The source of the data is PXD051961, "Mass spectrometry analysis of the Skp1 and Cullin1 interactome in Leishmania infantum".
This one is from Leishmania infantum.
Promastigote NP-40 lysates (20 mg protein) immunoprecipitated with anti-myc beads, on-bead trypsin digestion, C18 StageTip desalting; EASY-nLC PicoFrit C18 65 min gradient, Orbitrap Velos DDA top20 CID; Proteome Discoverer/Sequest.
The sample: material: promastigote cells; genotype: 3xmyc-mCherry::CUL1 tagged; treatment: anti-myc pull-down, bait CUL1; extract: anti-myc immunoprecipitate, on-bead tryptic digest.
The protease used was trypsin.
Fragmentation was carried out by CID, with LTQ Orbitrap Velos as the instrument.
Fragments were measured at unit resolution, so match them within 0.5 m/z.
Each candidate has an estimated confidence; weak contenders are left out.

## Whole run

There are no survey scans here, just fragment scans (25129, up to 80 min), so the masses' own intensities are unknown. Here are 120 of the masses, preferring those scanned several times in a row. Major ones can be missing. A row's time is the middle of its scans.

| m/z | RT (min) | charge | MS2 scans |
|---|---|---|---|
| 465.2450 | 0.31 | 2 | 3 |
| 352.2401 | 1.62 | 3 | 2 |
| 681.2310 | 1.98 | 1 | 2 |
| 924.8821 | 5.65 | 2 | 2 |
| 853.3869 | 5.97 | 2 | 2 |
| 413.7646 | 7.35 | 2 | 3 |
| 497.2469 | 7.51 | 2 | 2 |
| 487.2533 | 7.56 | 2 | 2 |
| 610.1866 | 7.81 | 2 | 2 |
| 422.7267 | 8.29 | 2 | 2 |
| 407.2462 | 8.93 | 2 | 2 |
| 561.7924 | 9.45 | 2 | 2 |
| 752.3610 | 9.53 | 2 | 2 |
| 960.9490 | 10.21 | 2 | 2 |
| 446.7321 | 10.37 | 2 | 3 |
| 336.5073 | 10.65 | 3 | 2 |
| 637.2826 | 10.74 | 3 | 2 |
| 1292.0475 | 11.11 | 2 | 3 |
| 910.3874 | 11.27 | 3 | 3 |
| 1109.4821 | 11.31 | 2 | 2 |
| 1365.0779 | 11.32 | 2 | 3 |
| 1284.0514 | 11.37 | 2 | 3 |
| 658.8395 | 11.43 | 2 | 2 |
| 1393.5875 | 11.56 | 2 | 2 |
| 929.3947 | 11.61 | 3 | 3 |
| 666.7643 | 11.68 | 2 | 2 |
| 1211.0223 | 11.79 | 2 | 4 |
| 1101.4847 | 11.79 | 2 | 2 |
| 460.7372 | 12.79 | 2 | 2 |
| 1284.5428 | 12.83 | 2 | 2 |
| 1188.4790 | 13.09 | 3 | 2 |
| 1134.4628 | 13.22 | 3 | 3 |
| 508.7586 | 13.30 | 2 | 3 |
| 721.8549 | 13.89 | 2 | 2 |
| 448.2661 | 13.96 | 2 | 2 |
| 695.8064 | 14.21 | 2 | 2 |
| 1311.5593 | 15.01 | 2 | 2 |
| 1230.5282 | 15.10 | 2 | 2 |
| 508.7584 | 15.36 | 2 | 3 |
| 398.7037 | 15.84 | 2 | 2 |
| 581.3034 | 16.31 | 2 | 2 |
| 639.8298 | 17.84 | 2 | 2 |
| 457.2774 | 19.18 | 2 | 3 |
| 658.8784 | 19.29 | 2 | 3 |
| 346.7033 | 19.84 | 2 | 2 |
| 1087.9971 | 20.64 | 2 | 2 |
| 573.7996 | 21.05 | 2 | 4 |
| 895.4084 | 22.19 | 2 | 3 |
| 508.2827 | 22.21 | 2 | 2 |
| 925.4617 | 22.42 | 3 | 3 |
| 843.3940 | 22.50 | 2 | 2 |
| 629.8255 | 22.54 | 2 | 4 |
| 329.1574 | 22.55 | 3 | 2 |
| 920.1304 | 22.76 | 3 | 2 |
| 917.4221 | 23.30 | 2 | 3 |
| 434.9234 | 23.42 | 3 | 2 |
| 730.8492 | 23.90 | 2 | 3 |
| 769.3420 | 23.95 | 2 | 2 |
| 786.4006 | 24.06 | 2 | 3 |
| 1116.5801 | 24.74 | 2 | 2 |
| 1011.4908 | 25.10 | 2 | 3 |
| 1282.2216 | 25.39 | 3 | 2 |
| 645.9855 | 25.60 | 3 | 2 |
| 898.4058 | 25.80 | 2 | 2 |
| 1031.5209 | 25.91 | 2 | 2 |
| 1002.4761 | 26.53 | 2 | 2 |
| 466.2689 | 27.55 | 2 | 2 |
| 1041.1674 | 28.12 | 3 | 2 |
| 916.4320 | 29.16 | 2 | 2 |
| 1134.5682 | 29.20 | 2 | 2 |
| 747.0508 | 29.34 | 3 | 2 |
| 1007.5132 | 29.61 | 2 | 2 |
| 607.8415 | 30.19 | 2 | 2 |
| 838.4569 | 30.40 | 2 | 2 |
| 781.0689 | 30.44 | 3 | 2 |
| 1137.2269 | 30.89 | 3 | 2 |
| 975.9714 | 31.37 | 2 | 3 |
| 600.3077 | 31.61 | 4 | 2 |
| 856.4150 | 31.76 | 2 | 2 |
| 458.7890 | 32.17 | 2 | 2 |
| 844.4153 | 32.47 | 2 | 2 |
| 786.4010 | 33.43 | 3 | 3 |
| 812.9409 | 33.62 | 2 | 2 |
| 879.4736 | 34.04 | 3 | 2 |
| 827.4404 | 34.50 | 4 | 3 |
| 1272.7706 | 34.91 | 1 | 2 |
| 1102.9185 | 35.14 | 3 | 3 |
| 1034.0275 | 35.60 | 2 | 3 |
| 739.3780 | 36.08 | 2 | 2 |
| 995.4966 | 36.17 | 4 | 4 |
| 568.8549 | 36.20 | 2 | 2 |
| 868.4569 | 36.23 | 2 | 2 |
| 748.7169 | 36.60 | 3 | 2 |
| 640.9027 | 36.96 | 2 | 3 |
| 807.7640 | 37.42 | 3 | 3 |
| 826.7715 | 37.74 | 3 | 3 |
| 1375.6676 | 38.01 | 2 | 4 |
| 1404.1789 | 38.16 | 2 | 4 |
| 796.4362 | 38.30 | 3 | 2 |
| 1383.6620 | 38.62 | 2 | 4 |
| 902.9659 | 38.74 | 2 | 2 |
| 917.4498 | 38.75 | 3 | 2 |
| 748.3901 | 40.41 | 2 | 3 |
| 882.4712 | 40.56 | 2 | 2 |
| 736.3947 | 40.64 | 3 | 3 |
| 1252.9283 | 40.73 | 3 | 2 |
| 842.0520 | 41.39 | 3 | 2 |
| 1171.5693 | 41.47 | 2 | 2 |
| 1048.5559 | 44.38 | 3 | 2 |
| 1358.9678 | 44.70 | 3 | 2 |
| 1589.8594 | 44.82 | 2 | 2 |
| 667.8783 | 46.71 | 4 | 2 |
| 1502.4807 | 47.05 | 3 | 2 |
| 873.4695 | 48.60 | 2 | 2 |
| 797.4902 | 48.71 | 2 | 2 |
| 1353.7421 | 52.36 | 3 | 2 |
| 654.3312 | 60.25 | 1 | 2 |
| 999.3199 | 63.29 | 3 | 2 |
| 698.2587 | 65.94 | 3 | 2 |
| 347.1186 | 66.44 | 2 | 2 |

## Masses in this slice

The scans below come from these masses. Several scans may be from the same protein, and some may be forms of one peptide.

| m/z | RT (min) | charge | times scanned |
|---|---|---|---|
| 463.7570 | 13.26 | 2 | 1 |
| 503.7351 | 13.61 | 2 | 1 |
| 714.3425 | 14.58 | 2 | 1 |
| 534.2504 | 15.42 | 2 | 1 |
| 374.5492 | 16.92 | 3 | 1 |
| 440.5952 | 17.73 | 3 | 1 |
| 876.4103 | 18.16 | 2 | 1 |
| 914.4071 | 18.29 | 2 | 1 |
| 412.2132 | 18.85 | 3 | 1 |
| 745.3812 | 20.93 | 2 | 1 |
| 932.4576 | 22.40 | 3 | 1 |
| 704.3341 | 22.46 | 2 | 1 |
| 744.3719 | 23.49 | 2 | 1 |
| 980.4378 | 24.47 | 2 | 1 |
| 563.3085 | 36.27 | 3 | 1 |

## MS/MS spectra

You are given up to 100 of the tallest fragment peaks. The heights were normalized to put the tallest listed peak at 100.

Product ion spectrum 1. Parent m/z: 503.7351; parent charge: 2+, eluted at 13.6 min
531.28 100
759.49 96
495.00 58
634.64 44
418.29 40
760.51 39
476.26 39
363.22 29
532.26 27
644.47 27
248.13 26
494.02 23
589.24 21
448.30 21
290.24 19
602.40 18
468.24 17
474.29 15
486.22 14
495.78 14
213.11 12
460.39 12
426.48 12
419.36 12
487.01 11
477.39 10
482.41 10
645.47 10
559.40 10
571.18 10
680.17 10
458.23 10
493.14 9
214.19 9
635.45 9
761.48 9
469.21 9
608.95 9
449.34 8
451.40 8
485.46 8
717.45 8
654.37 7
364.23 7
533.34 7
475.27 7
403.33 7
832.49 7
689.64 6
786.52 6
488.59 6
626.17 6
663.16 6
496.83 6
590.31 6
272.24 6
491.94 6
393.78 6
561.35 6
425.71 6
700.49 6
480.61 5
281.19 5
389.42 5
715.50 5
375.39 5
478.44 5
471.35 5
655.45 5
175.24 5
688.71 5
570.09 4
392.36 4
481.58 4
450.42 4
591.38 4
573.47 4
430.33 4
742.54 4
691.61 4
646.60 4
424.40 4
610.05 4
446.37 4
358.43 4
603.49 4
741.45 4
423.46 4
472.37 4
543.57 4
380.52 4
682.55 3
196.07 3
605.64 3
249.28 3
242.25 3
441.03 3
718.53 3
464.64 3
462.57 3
Fragment ions: y1 175.24, y2 290.24, y3 418.29, y4 531.28, y5 644.47, y6 759.49, y7++ 460.39, b2 248.13, b3 363.22, b4 476.26, b5 589.24, b6 717.45, b7 832.49, y2-H2O 272.24, y6-H2O 741.45, b4-H2O 458.23, a4 448.30, precursor-H2O++ 495.00, b3 iso1 364.23, y3 iso1 419.36, b4 iso1 477.39, y4 iso1 532.26, b5 iso1 590.31, y5 iso1 645.47, b6 iso1 718.53, y6 iso1 760.51
Best match: SC(cam)DILQDR - near certain, 99%
From: RNA helicase (LINJ_07_0130, A4HT33)

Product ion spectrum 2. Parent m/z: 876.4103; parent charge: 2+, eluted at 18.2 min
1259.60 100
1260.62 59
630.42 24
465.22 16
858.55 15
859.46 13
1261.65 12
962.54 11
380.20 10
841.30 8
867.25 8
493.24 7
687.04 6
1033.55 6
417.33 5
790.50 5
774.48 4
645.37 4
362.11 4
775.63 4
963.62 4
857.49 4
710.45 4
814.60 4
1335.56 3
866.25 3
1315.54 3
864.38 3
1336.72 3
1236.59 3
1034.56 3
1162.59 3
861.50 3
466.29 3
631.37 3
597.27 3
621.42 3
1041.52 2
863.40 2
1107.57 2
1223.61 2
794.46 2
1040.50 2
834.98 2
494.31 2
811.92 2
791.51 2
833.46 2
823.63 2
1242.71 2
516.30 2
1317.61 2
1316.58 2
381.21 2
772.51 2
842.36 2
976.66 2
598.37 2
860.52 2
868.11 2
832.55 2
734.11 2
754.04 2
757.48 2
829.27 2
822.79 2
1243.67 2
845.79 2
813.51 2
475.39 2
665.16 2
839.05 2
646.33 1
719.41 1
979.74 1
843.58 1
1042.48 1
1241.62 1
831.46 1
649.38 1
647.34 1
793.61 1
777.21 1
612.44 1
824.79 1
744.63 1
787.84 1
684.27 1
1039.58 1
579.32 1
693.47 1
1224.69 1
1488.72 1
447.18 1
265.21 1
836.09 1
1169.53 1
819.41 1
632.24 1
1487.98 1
Fragment ions: y3 417.33, y5 645.37, y6 774.48, y8 962.54, y9 1033.55, y10 1162.59, y11 1259.60, y11++ 630.42, y12++ 687.04, b3 380.20, b4 493.24, b7 790.50, b10 1107.57, b11 1236.59, b12 1335.56, y7-H2O 857.49, y7-NH3 858.55, b3-H2O 362.11, a4 465.22, b3 iso1 381.21, b4 iso1 494.31, y5 iso1 646.33, b7 iso1 791.51, y8 iso1 963.62, y9 iso1 1034.56, y11 iso1 1260.62, b12 iso1 1336.72
Best match: YTDIPEASTEEVNQR - near certain, 99%
From: Large ribosomal subunit protein mL43 (LINF_310022800, A0A6L0XVW8)

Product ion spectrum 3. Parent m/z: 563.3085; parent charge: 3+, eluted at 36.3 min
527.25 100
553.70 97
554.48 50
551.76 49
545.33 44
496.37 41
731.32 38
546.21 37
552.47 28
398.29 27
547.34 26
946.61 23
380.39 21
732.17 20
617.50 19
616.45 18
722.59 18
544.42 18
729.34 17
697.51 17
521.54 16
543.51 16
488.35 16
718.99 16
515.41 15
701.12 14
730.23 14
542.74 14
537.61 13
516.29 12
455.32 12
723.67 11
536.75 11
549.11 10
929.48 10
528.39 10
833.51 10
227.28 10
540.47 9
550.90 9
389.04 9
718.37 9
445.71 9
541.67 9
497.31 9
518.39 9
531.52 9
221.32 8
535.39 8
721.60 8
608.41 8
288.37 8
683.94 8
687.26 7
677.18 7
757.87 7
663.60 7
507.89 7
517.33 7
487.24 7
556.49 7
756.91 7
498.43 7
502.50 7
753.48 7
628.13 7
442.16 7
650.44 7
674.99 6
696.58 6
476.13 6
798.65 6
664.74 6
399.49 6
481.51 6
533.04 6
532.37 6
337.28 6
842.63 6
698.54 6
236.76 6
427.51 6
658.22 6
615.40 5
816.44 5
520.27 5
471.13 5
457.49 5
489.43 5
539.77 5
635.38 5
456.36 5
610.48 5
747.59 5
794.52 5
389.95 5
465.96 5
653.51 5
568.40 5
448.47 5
Fragment ions: y2 288.37, y4 515.41, y5 616.45, y6++ 389.04, y7++ 445.71, y8++ 496.37, y10++ 617.50, y12++ 731.32, b2 227.28, b4 455.32, b5 568.40, b6 697.51, b7 798.65, b9++ 536.75, b12++ 701.12, b6 iso1 698.54
Best match: LIDLLETNC(cam)TNLLR - near certain, 99%
From: RNA helicase (LINJ_07_0130, A4HT33)

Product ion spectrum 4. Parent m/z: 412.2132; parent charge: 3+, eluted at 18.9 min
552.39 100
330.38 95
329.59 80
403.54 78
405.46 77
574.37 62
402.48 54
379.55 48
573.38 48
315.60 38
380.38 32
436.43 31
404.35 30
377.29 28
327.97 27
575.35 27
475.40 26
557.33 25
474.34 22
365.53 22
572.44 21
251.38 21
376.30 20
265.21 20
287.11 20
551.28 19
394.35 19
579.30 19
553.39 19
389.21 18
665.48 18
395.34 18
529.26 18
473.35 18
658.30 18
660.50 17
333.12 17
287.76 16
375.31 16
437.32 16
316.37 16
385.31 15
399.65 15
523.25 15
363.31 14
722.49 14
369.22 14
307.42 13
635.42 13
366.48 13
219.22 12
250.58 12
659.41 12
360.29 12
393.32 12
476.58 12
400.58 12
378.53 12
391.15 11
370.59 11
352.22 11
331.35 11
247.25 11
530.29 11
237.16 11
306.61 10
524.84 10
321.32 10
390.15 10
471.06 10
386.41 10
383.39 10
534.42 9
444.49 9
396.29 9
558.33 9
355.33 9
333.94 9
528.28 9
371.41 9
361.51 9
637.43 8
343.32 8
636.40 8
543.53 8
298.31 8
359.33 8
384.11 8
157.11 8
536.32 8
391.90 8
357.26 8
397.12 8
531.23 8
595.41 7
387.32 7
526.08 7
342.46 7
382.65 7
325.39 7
Fragment ions: y3 474.34, b6++ 330.38, y1-H2O 157.11
Best match: SEEEIATWLR picked at isotope +1 - toss-up, 50%
From: RNA helicase (LINJ_07_0130, A4HT33), if the peptide is right

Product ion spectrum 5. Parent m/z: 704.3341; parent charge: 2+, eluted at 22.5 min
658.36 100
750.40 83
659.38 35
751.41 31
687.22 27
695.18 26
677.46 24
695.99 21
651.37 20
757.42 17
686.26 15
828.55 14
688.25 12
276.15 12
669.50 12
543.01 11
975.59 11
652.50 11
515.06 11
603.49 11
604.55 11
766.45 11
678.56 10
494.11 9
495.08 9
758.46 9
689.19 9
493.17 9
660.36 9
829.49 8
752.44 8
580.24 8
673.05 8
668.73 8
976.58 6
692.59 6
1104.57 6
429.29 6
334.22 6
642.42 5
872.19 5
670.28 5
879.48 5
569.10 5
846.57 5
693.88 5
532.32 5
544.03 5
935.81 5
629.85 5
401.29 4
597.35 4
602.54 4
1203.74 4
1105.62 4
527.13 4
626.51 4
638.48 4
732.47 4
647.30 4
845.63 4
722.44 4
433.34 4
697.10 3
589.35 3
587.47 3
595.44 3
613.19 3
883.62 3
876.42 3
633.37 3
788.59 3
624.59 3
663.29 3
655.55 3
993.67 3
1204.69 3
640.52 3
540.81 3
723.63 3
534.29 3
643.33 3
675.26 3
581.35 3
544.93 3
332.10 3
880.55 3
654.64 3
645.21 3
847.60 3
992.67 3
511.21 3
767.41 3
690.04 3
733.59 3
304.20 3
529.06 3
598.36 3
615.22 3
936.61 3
Fragment ions: y6 658.36, y7 757.42, y8 828.55, y9 975.59, y10 1104.57, y11 1203.74, b3 304.20, b4 433.34, b5 580.24, b6 651.37, b7 750.40, b6-H2O 633.37, b7-H2O 732.47, a3 276.15, a7 722.44, b5 iso1 581.35, b6 iso1 652.50, y6 iso1 659.38, b7 iso1 751.41, y7 iso1 758.46, y10 iso1 1105.62, y11 iso1 1204.69
Best match: GM(ox)VEFAVPEDAAR - near certain, 99%
From: RGG-containing_protein_2_-_putative (LINF_330007800, A0A6L0XML8)

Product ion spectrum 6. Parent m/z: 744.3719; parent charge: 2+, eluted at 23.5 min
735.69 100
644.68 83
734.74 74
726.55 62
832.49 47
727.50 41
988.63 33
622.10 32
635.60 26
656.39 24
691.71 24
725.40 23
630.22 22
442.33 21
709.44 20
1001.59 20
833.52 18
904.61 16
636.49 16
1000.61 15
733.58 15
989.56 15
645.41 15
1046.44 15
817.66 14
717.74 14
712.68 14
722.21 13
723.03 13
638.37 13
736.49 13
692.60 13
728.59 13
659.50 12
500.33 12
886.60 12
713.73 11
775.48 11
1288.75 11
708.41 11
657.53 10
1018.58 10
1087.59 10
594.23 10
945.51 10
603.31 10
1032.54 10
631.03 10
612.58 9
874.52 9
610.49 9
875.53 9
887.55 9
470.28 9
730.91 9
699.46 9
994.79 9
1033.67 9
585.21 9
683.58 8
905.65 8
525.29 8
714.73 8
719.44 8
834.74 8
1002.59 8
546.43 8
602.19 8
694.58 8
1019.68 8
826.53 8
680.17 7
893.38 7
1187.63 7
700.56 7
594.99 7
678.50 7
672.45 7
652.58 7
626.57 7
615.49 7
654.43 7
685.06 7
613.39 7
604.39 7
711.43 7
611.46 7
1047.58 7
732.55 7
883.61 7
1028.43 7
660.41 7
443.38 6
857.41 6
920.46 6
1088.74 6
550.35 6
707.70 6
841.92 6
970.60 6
Fragment ions: y4 442.33, y8 832.49, y10 988.63, y11 1087.59, b5 500.33, b7 656.39, b10 945.51, b11 1046.44, y10-H2O 970.60, b7-H2O 638.37, b8-H2O 725.40, b11-H2O 1028.43, precursor-H2O++ 735.69, y4 iso1 443.38, b7 iso1 657.53, y8 iso1 833.52, y10 iso1 989.56, b11 iso1 1047.58, y11 iso1 1088.74
Best match: GDDIVGVSDSTPLGR - very likely, 90%
From: Adenosine_monophosphate_deaminase_-_putative (LINF_040007900, A0A6L0WLI5)

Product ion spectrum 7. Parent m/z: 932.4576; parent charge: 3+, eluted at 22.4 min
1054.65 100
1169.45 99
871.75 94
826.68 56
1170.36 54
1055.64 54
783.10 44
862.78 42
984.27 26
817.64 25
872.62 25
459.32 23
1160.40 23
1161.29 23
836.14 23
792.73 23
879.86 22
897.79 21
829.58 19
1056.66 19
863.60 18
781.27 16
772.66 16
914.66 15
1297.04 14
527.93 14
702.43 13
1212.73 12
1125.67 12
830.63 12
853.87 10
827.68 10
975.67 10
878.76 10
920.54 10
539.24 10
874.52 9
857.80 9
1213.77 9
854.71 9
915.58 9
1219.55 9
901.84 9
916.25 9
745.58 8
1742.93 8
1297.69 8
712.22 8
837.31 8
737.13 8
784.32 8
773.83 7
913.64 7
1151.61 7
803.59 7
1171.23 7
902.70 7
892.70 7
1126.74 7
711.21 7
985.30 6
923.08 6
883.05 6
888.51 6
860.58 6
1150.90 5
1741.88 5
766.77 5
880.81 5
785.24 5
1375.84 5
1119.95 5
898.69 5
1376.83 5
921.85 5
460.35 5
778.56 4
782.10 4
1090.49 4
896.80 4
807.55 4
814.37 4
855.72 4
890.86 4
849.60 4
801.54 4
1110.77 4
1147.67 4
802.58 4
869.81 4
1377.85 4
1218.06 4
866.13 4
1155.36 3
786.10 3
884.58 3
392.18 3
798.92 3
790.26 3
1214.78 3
Fragment ions: y5 459.32, y9 829.58, y11 1054.65, y11++ 527.93, y12 1125.67, y13 1212.73, y14 1375.84, y27+++ 857.80, b16++ 711.21, b17++ 792.73, b18++ 836.14, b19 1741.88, b19++ 871.75, b21++ 984.27, b25++ 1169.45, b28++ 1297.04, b19-H2O++ 862.78, b25-H2O++ 1160.40, y5 iso1 460.35, y9 iso1 830.63, y11 iso1 1055.64, y12 iso1 1126.74, y13 iso1 1213.77, y14 iso1 1376.83
Best match: GAPSPSSASHSALQAAYSAPQPSSVPSAGK - very likely, 90%
From: Dihydrolipoamide acetyltransferase component of pyruvate dehydrogenase complex (LINF_050006700, A0A6L0WHQ2)

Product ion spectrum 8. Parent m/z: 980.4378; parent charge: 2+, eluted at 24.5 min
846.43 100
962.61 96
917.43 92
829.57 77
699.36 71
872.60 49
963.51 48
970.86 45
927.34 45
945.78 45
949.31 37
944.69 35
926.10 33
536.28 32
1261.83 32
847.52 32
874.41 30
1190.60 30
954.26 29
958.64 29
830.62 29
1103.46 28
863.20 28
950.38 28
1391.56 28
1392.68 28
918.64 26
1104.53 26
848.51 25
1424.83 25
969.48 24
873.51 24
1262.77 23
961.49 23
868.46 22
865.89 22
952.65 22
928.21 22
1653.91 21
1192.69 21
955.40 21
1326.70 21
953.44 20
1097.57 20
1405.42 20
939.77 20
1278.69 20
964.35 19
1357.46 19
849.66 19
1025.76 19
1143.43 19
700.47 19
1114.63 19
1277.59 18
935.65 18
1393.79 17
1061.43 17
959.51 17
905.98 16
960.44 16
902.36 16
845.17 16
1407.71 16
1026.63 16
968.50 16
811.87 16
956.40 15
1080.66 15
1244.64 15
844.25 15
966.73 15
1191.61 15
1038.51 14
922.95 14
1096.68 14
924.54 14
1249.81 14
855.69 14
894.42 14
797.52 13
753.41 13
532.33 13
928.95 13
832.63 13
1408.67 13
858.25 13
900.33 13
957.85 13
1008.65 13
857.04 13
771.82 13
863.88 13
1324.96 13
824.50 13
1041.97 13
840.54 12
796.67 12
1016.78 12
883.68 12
Fragment ions: y4 536.28, y5 699.36, y6 846.43, y7 917.43, y8 1103.46, y9 1190.60, y10 1277.59, y11 1391.56, y14++ 874.41, b10 1114.63, b7-NH3 753.41, b10-NH3 1097.57, b11-NH3 1244.64, b12-NH3 1407.71, y5 iso1 700.47, y6 iso1 847.52, y9 iso1 1191.61, y11 iso1 1392.68, b12-NH3 iso1 1408.67
Best match: LVNNQNSSWAFYNDC(cam)K - near certain, 99%
From: Small_myristoylated_protein_4_-_putative (LINF_200018000, A0A6L0XH69)

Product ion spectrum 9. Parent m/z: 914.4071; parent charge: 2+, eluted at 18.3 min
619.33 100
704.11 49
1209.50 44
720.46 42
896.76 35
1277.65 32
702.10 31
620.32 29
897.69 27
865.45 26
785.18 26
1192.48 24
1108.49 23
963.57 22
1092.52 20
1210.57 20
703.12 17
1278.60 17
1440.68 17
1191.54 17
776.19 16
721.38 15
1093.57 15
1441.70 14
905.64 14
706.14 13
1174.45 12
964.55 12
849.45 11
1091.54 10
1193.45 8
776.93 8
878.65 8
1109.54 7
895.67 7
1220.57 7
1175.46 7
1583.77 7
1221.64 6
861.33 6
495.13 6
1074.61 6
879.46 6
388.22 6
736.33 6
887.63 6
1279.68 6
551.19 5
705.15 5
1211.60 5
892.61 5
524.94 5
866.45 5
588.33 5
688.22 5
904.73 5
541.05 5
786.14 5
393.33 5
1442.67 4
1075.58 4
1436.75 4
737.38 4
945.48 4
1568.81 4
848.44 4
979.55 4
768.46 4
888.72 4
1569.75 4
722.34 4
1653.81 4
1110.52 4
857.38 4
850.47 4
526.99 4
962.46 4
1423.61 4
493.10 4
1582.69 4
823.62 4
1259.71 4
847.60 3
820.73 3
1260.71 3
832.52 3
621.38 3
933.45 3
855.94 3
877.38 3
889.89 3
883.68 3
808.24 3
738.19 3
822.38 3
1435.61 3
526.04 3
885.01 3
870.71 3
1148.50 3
Fragment ions: y3 393.33, y5 619.33, y6 720.46, y7 849.45, y8 963.57, y9 1092.52, y10 1220.57, y11 1277.65, y12 1440.68, y13 1568.81, y13++ 785.18, b3 388.22, b4 551.19, b6 736.33, b7 865.45, b8 979.55, b9 1108.49, b10 1209.50, b12 1435.61, b13 1582.69, b14 1653.81, y7-NH3 832.52, y8-H2O 945.48, y9-H2O 1074.61, y11-H2O 1259.71, b7-NH3 848.44, b8-NH3 962.46, b9-NH3 1091.54, b10-H2O 1191.54, b10-NH3 1192.48, precursor-H2O++ 905.64, y5 iso1 620.32, y6 iso1 721.38, y7 iso1 850.47, b7 iso1 866.45, y8 iso1 964.55, y9 iso1 1093.57, b9 iso1 1109.54, b10-NH3 iso1 1193.45, b10 iso1 1210.57, y10 iso1 1221.64, y11-H2O iso1 1260.71, y11 iso1 1278.60, y12 iso1 1441.70, y13 iso1 1569.75
Best match: VC(cam)QYGQENETPEFAR - near certain, 99%
From: Elongation factor-1 gamma (EF1G, A4HU18)

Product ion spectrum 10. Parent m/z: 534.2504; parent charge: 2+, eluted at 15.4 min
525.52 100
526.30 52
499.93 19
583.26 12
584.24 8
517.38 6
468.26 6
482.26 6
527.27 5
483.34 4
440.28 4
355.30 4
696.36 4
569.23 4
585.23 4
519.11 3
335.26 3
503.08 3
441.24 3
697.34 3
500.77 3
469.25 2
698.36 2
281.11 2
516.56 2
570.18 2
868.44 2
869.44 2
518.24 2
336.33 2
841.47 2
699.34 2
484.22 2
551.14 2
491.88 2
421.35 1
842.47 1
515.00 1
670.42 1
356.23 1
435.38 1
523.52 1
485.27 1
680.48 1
Fragment ions: y2 335.26, y3 482.26, y4 583.26, y5 696.36, y7 868.44, b5-NH3 468.26, b6-NH3 569.23, precursor-H2O++ 525.52, b5-NH3 iso1 469.25
Best match: QAGDITFC(cam)R - near certain, 99%
From: RGG-containing_protein_2_-_putative (LINF_330007800, A0A6L0XML8)

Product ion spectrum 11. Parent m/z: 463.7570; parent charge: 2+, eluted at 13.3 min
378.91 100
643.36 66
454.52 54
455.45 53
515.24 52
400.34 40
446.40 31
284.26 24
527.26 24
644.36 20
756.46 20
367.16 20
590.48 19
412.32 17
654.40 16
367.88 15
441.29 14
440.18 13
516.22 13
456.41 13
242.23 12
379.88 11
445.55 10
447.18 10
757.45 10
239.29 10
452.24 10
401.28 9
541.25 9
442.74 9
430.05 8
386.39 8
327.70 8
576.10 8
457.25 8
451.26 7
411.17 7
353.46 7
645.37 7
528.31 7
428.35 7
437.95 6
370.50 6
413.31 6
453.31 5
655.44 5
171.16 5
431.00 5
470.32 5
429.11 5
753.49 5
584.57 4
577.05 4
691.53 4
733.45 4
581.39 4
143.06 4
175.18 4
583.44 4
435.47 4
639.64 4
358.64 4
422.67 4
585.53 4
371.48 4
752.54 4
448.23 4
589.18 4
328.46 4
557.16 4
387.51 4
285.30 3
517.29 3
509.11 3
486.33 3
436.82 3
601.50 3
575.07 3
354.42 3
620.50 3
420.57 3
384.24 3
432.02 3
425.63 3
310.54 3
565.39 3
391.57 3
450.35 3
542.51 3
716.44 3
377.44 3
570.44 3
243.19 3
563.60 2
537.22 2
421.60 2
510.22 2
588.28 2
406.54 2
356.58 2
Fragment ions: y1 175.18, y3 400.34, y4 515.24, y5 643.36, y6 756.46, y6++ 378.91, b2 171.16, b3 284.26, b4 412.32, b5 527.26, b7 752.54, precursor-H2O++ 454.52, y3 iso1 401.28, b4 iso1 413.31, y4 iso1 516.22, b5 iso1 528.31, y5 iso1 644.36, y6 iso1 757.45
Best match: GLLQDPQR - near certain, 98%
From: Putative calpain-like cysteine peptidase (LINJ_27_0500, A4I2N5)

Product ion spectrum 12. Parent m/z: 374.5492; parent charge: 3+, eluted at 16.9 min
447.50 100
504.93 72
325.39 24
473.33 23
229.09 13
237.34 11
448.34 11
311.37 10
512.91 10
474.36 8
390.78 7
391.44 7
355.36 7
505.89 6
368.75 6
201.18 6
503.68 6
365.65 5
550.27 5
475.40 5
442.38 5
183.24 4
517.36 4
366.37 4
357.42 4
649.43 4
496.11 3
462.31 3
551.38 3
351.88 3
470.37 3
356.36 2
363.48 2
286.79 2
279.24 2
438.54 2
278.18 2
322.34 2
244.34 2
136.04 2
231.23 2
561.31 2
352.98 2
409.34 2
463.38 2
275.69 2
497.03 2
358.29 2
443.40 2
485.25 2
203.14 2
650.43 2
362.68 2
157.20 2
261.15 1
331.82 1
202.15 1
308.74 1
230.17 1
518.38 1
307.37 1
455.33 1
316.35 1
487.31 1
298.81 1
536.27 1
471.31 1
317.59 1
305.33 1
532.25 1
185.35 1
Fragment ions: y5 473.33, y6++ 286.79, y7++ 355.36, y8++ 390.78, y9++ 447.50, y10++ 504.93, b2 229.09, b5 550.27, b6 649.43, b6++ 325.39, a2 201.18, y5++ or y7+++ 237.34, y5 iso1 474.36, b6 iso1 650.43
Best match: LDLAHVPATGK - near certain, 99%
From: Dihydrolipoamide acetyltransferase component of pyruvate dehydrogenase complex (LINF_050006700, A0A6L0WHQ2)

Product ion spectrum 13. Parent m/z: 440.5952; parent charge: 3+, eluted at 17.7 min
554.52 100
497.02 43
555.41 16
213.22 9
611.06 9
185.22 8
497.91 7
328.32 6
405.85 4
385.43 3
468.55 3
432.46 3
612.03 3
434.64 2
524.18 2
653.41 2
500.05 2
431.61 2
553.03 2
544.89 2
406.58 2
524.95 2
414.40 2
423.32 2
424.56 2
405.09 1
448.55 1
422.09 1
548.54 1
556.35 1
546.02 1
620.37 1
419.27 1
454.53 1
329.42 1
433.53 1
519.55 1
Fragment ions: y3 385.43, y9++ 497.02, y10++ 554.52, y11++ 611.06, b2 213.22, b3 328.32, b9++ 468.55, y6-NH3 653.41, a2 185.22
Best match: VLDPKPEGVPLR - near certain, 99%
From: Putative calpain-like cysteine peptidase (LINJ_27_0500, A4I2N5)

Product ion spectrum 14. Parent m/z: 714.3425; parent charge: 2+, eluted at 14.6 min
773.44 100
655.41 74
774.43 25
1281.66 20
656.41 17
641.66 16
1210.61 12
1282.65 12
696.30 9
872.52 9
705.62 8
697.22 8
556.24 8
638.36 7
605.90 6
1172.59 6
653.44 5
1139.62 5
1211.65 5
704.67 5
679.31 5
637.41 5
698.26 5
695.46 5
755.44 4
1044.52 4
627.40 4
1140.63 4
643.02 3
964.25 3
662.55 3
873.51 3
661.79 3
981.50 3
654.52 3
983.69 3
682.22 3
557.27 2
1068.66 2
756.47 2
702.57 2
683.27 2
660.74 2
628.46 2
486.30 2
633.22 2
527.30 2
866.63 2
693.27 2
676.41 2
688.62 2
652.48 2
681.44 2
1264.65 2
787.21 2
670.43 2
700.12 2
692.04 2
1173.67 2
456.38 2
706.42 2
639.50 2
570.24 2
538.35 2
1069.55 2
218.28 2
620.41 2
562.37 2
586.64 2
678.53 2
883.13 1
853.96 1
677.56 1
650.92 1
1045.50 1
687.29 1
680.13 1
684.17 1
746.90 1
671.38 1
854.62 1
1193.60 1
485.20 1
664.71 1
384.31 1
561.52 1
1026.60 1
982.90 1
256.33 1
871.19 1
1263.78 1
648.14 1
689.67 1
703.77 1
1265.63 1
Fragment ions: y7 676.41, y8 773.44, y9 872.52, y11 1044.52, y12 1172.59, b6 556.24, b7 655.41, b9 866.63, b10 981.50, b11 1068.66, b12 1139.62, b13 1210.61, b14 1281.66, y8-H2O 755.44, b7-H2O 637.41, b7-NH3 638.36, b14-NH3 1264.65, a7 627.40, precursor-H2O++ 705.62, b6 iso1 557.27, b7-NH3 iso1 639.50, b7 iso1 656.41, y8 iso1 774.43, y9 iso1 873.51, y11 iso1 1045.50, b11 iso1 1069.55, b12 iso1 1140.63, y12 iso1 1173.67, b13 iso1 1211.65, b14-NH3 iso1 1265.63, b14 iso1 1282.65
Best match: AIAQGDVPNDSAAAQ - near certain, 99%
From: RGG-containing_protein_2_-_putative (LINF_330007800, A0A6L0XML8)

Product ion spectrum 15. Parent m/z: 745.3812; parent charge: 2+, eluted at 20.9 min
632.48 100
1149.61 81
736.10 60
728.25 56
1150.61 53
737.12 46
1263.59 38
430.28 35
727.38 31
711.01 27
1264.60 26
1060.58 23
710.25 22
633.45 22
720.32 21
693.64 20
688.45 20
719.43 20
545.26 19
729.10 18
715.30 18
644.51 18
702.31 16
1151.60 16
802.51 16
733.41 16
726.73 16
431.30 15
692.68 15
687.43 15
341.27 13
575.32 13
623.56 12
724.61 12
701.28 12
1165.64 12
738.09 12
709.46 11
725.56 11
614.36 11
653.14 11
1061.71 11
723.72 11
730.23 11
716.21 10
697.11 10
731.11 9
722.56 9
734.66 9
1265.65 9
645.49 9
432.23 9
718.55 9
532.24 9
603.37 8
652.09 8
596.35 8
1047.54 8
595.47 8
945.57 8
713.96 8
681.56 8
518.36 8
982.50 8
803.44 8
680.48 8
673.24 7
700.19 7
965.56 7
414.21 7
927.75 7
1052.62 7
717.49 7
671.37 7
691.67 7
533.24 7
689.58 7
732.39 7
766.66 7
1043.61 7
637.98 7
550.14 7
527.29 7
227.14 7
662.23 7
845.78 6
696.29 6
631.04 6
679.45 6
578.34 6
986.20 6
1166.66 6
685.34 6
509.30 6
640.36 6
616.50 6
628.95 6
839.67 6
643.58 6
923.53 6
Fragment ions: y4 430.28, y5 545.26, y6 644.51, y7 715.30, y8 802.51, y9 965.56, y10 1052.62, y11 1149.61, y11++ 575.32, y12 1263.59, y12++ 632.48, b2 227.14, b3 341.27, b6 688.45, b9 945.57, b10 1060.58, y5-H2O 527.29, b6-NH3 671.37, b10-NH3 1043.61, precursor-H2O++ 736.10, y6 iso1 645.49, b6 iso1 689.58, y7 iso1 716.21, y8 iso1 803.44, b10 iso1 1061.71, y11 iso1 1150.61, y12 iso1 1264.60
Best match: LINPSYSAVDPEGK - near certain, 99%
From: Pescadillo homolog (LINJ_04_0810, A4HS78)

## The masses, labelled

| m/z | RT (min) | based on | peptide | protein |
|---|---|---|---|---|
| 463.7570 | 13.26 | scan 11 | GLLQDPQR | Putative calpain-like cysteine peptidase (A4I2N5) |
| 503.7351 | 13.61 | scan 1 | SC(cam)DILQDR | RNA helicase (A4HT33) |
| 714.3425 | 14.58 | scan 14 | AIAQGDVPNDSAAAQ | RGG-containing_protein_2_-_putative (A0A6L0XML8) |
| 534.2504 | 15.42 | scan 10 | QAGDITFC(cam)R | RGG-containing_protein_2_-_putative (A0A6L0XML8) |
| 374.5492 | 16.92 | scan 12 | LDLAHVPATGK | Dihydrolipoamide acetyltransferase component of pyruvate dehydrogenase complex (A0A6L0WHQ2) |
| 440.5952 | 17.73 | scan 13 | VLDPKPEGVPLR | Putative calpain-like cysteine peptidase (A4I2N5) |
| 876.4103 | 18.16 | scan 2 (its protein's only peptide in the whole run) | YTDIPEASTEEVNQR | Large ribosomal subunit protein mL43 (A0A6L0XVW8) (rests on one peptide) |
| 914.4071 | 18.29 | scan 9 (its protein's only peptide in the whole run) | VC(cam)QYGQENETPEFAR | EF1G (rests on one peptide) |
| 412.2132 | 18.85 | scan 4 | SEEEIATWLR picked at isotope +1 (uncertain) | RNA helicase (A4HT33), if the peptide is right |
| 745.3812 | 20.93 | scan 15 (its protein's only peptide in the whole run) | LINPSYSAVDPEGK | LINJ_04_0810 (rests on one peptide) |
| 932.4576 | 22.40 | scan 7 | GAPSPSSASHSALQAAYSAPQPSSVPSAGK | Dihydrolipoamide acetyltransferase component of pyruvate dehydrogenase complex (A0A6L0WHQ2) |
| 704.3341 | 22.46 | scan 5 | GM(ox)VEFAVPEDAAR | RGG-containing_protein_2_-_putative (A0A6L0XML8) |
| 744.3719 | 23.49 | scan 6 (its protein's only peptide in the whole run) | GDDIVGVSDSTPLGR | Adenosine_monophosphate_deaminase_-_putative (A0A6L0WLI5) (rests on one peptide) |
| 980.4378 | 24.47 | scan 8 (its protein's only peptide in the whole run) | LVNNQNSSWAFYNDC(cam)K | Small_myristoylated_protein_4_-_putative (A0A6L0XH69) (rests on one peptide) |
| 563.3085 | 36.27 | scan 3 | LIDLLETNC(cam)TNLLR | RNA helicase (A4HT33) |

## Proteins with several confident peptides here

- Scans 1 and 3: 2 peptides of RNA helicase (LINJ_07_0130, A4HT33). These scans cover residues 263-276 and 385-392 of its 485 residues. Scan 4 may belong here too.
- Scans 5, 10 and 14: 3 peptides of RGG-containing_protein_2_-_putative (LINF_330007800, A0A6L0XML8). These scans cover residues 230-238, 245-257 and 313-327 of its 327 residues.
- Scans 7 and 12: 2 peptides of Dihydrolipoamide acetyltransferase component of pyruvate dehydrogenase complex (LINF_050006700, A0A6L0WHQ2). These scans cover residues 138-167 and 183-193 of its 477 residues.
- Scans 11 and 13: 2 peptides of Putative calpain-like cysteine peptidase (LINJ_27_0500, A4I2N5). These scans cover residues 2001-2012 and 2031-2038 of its 5982 residues.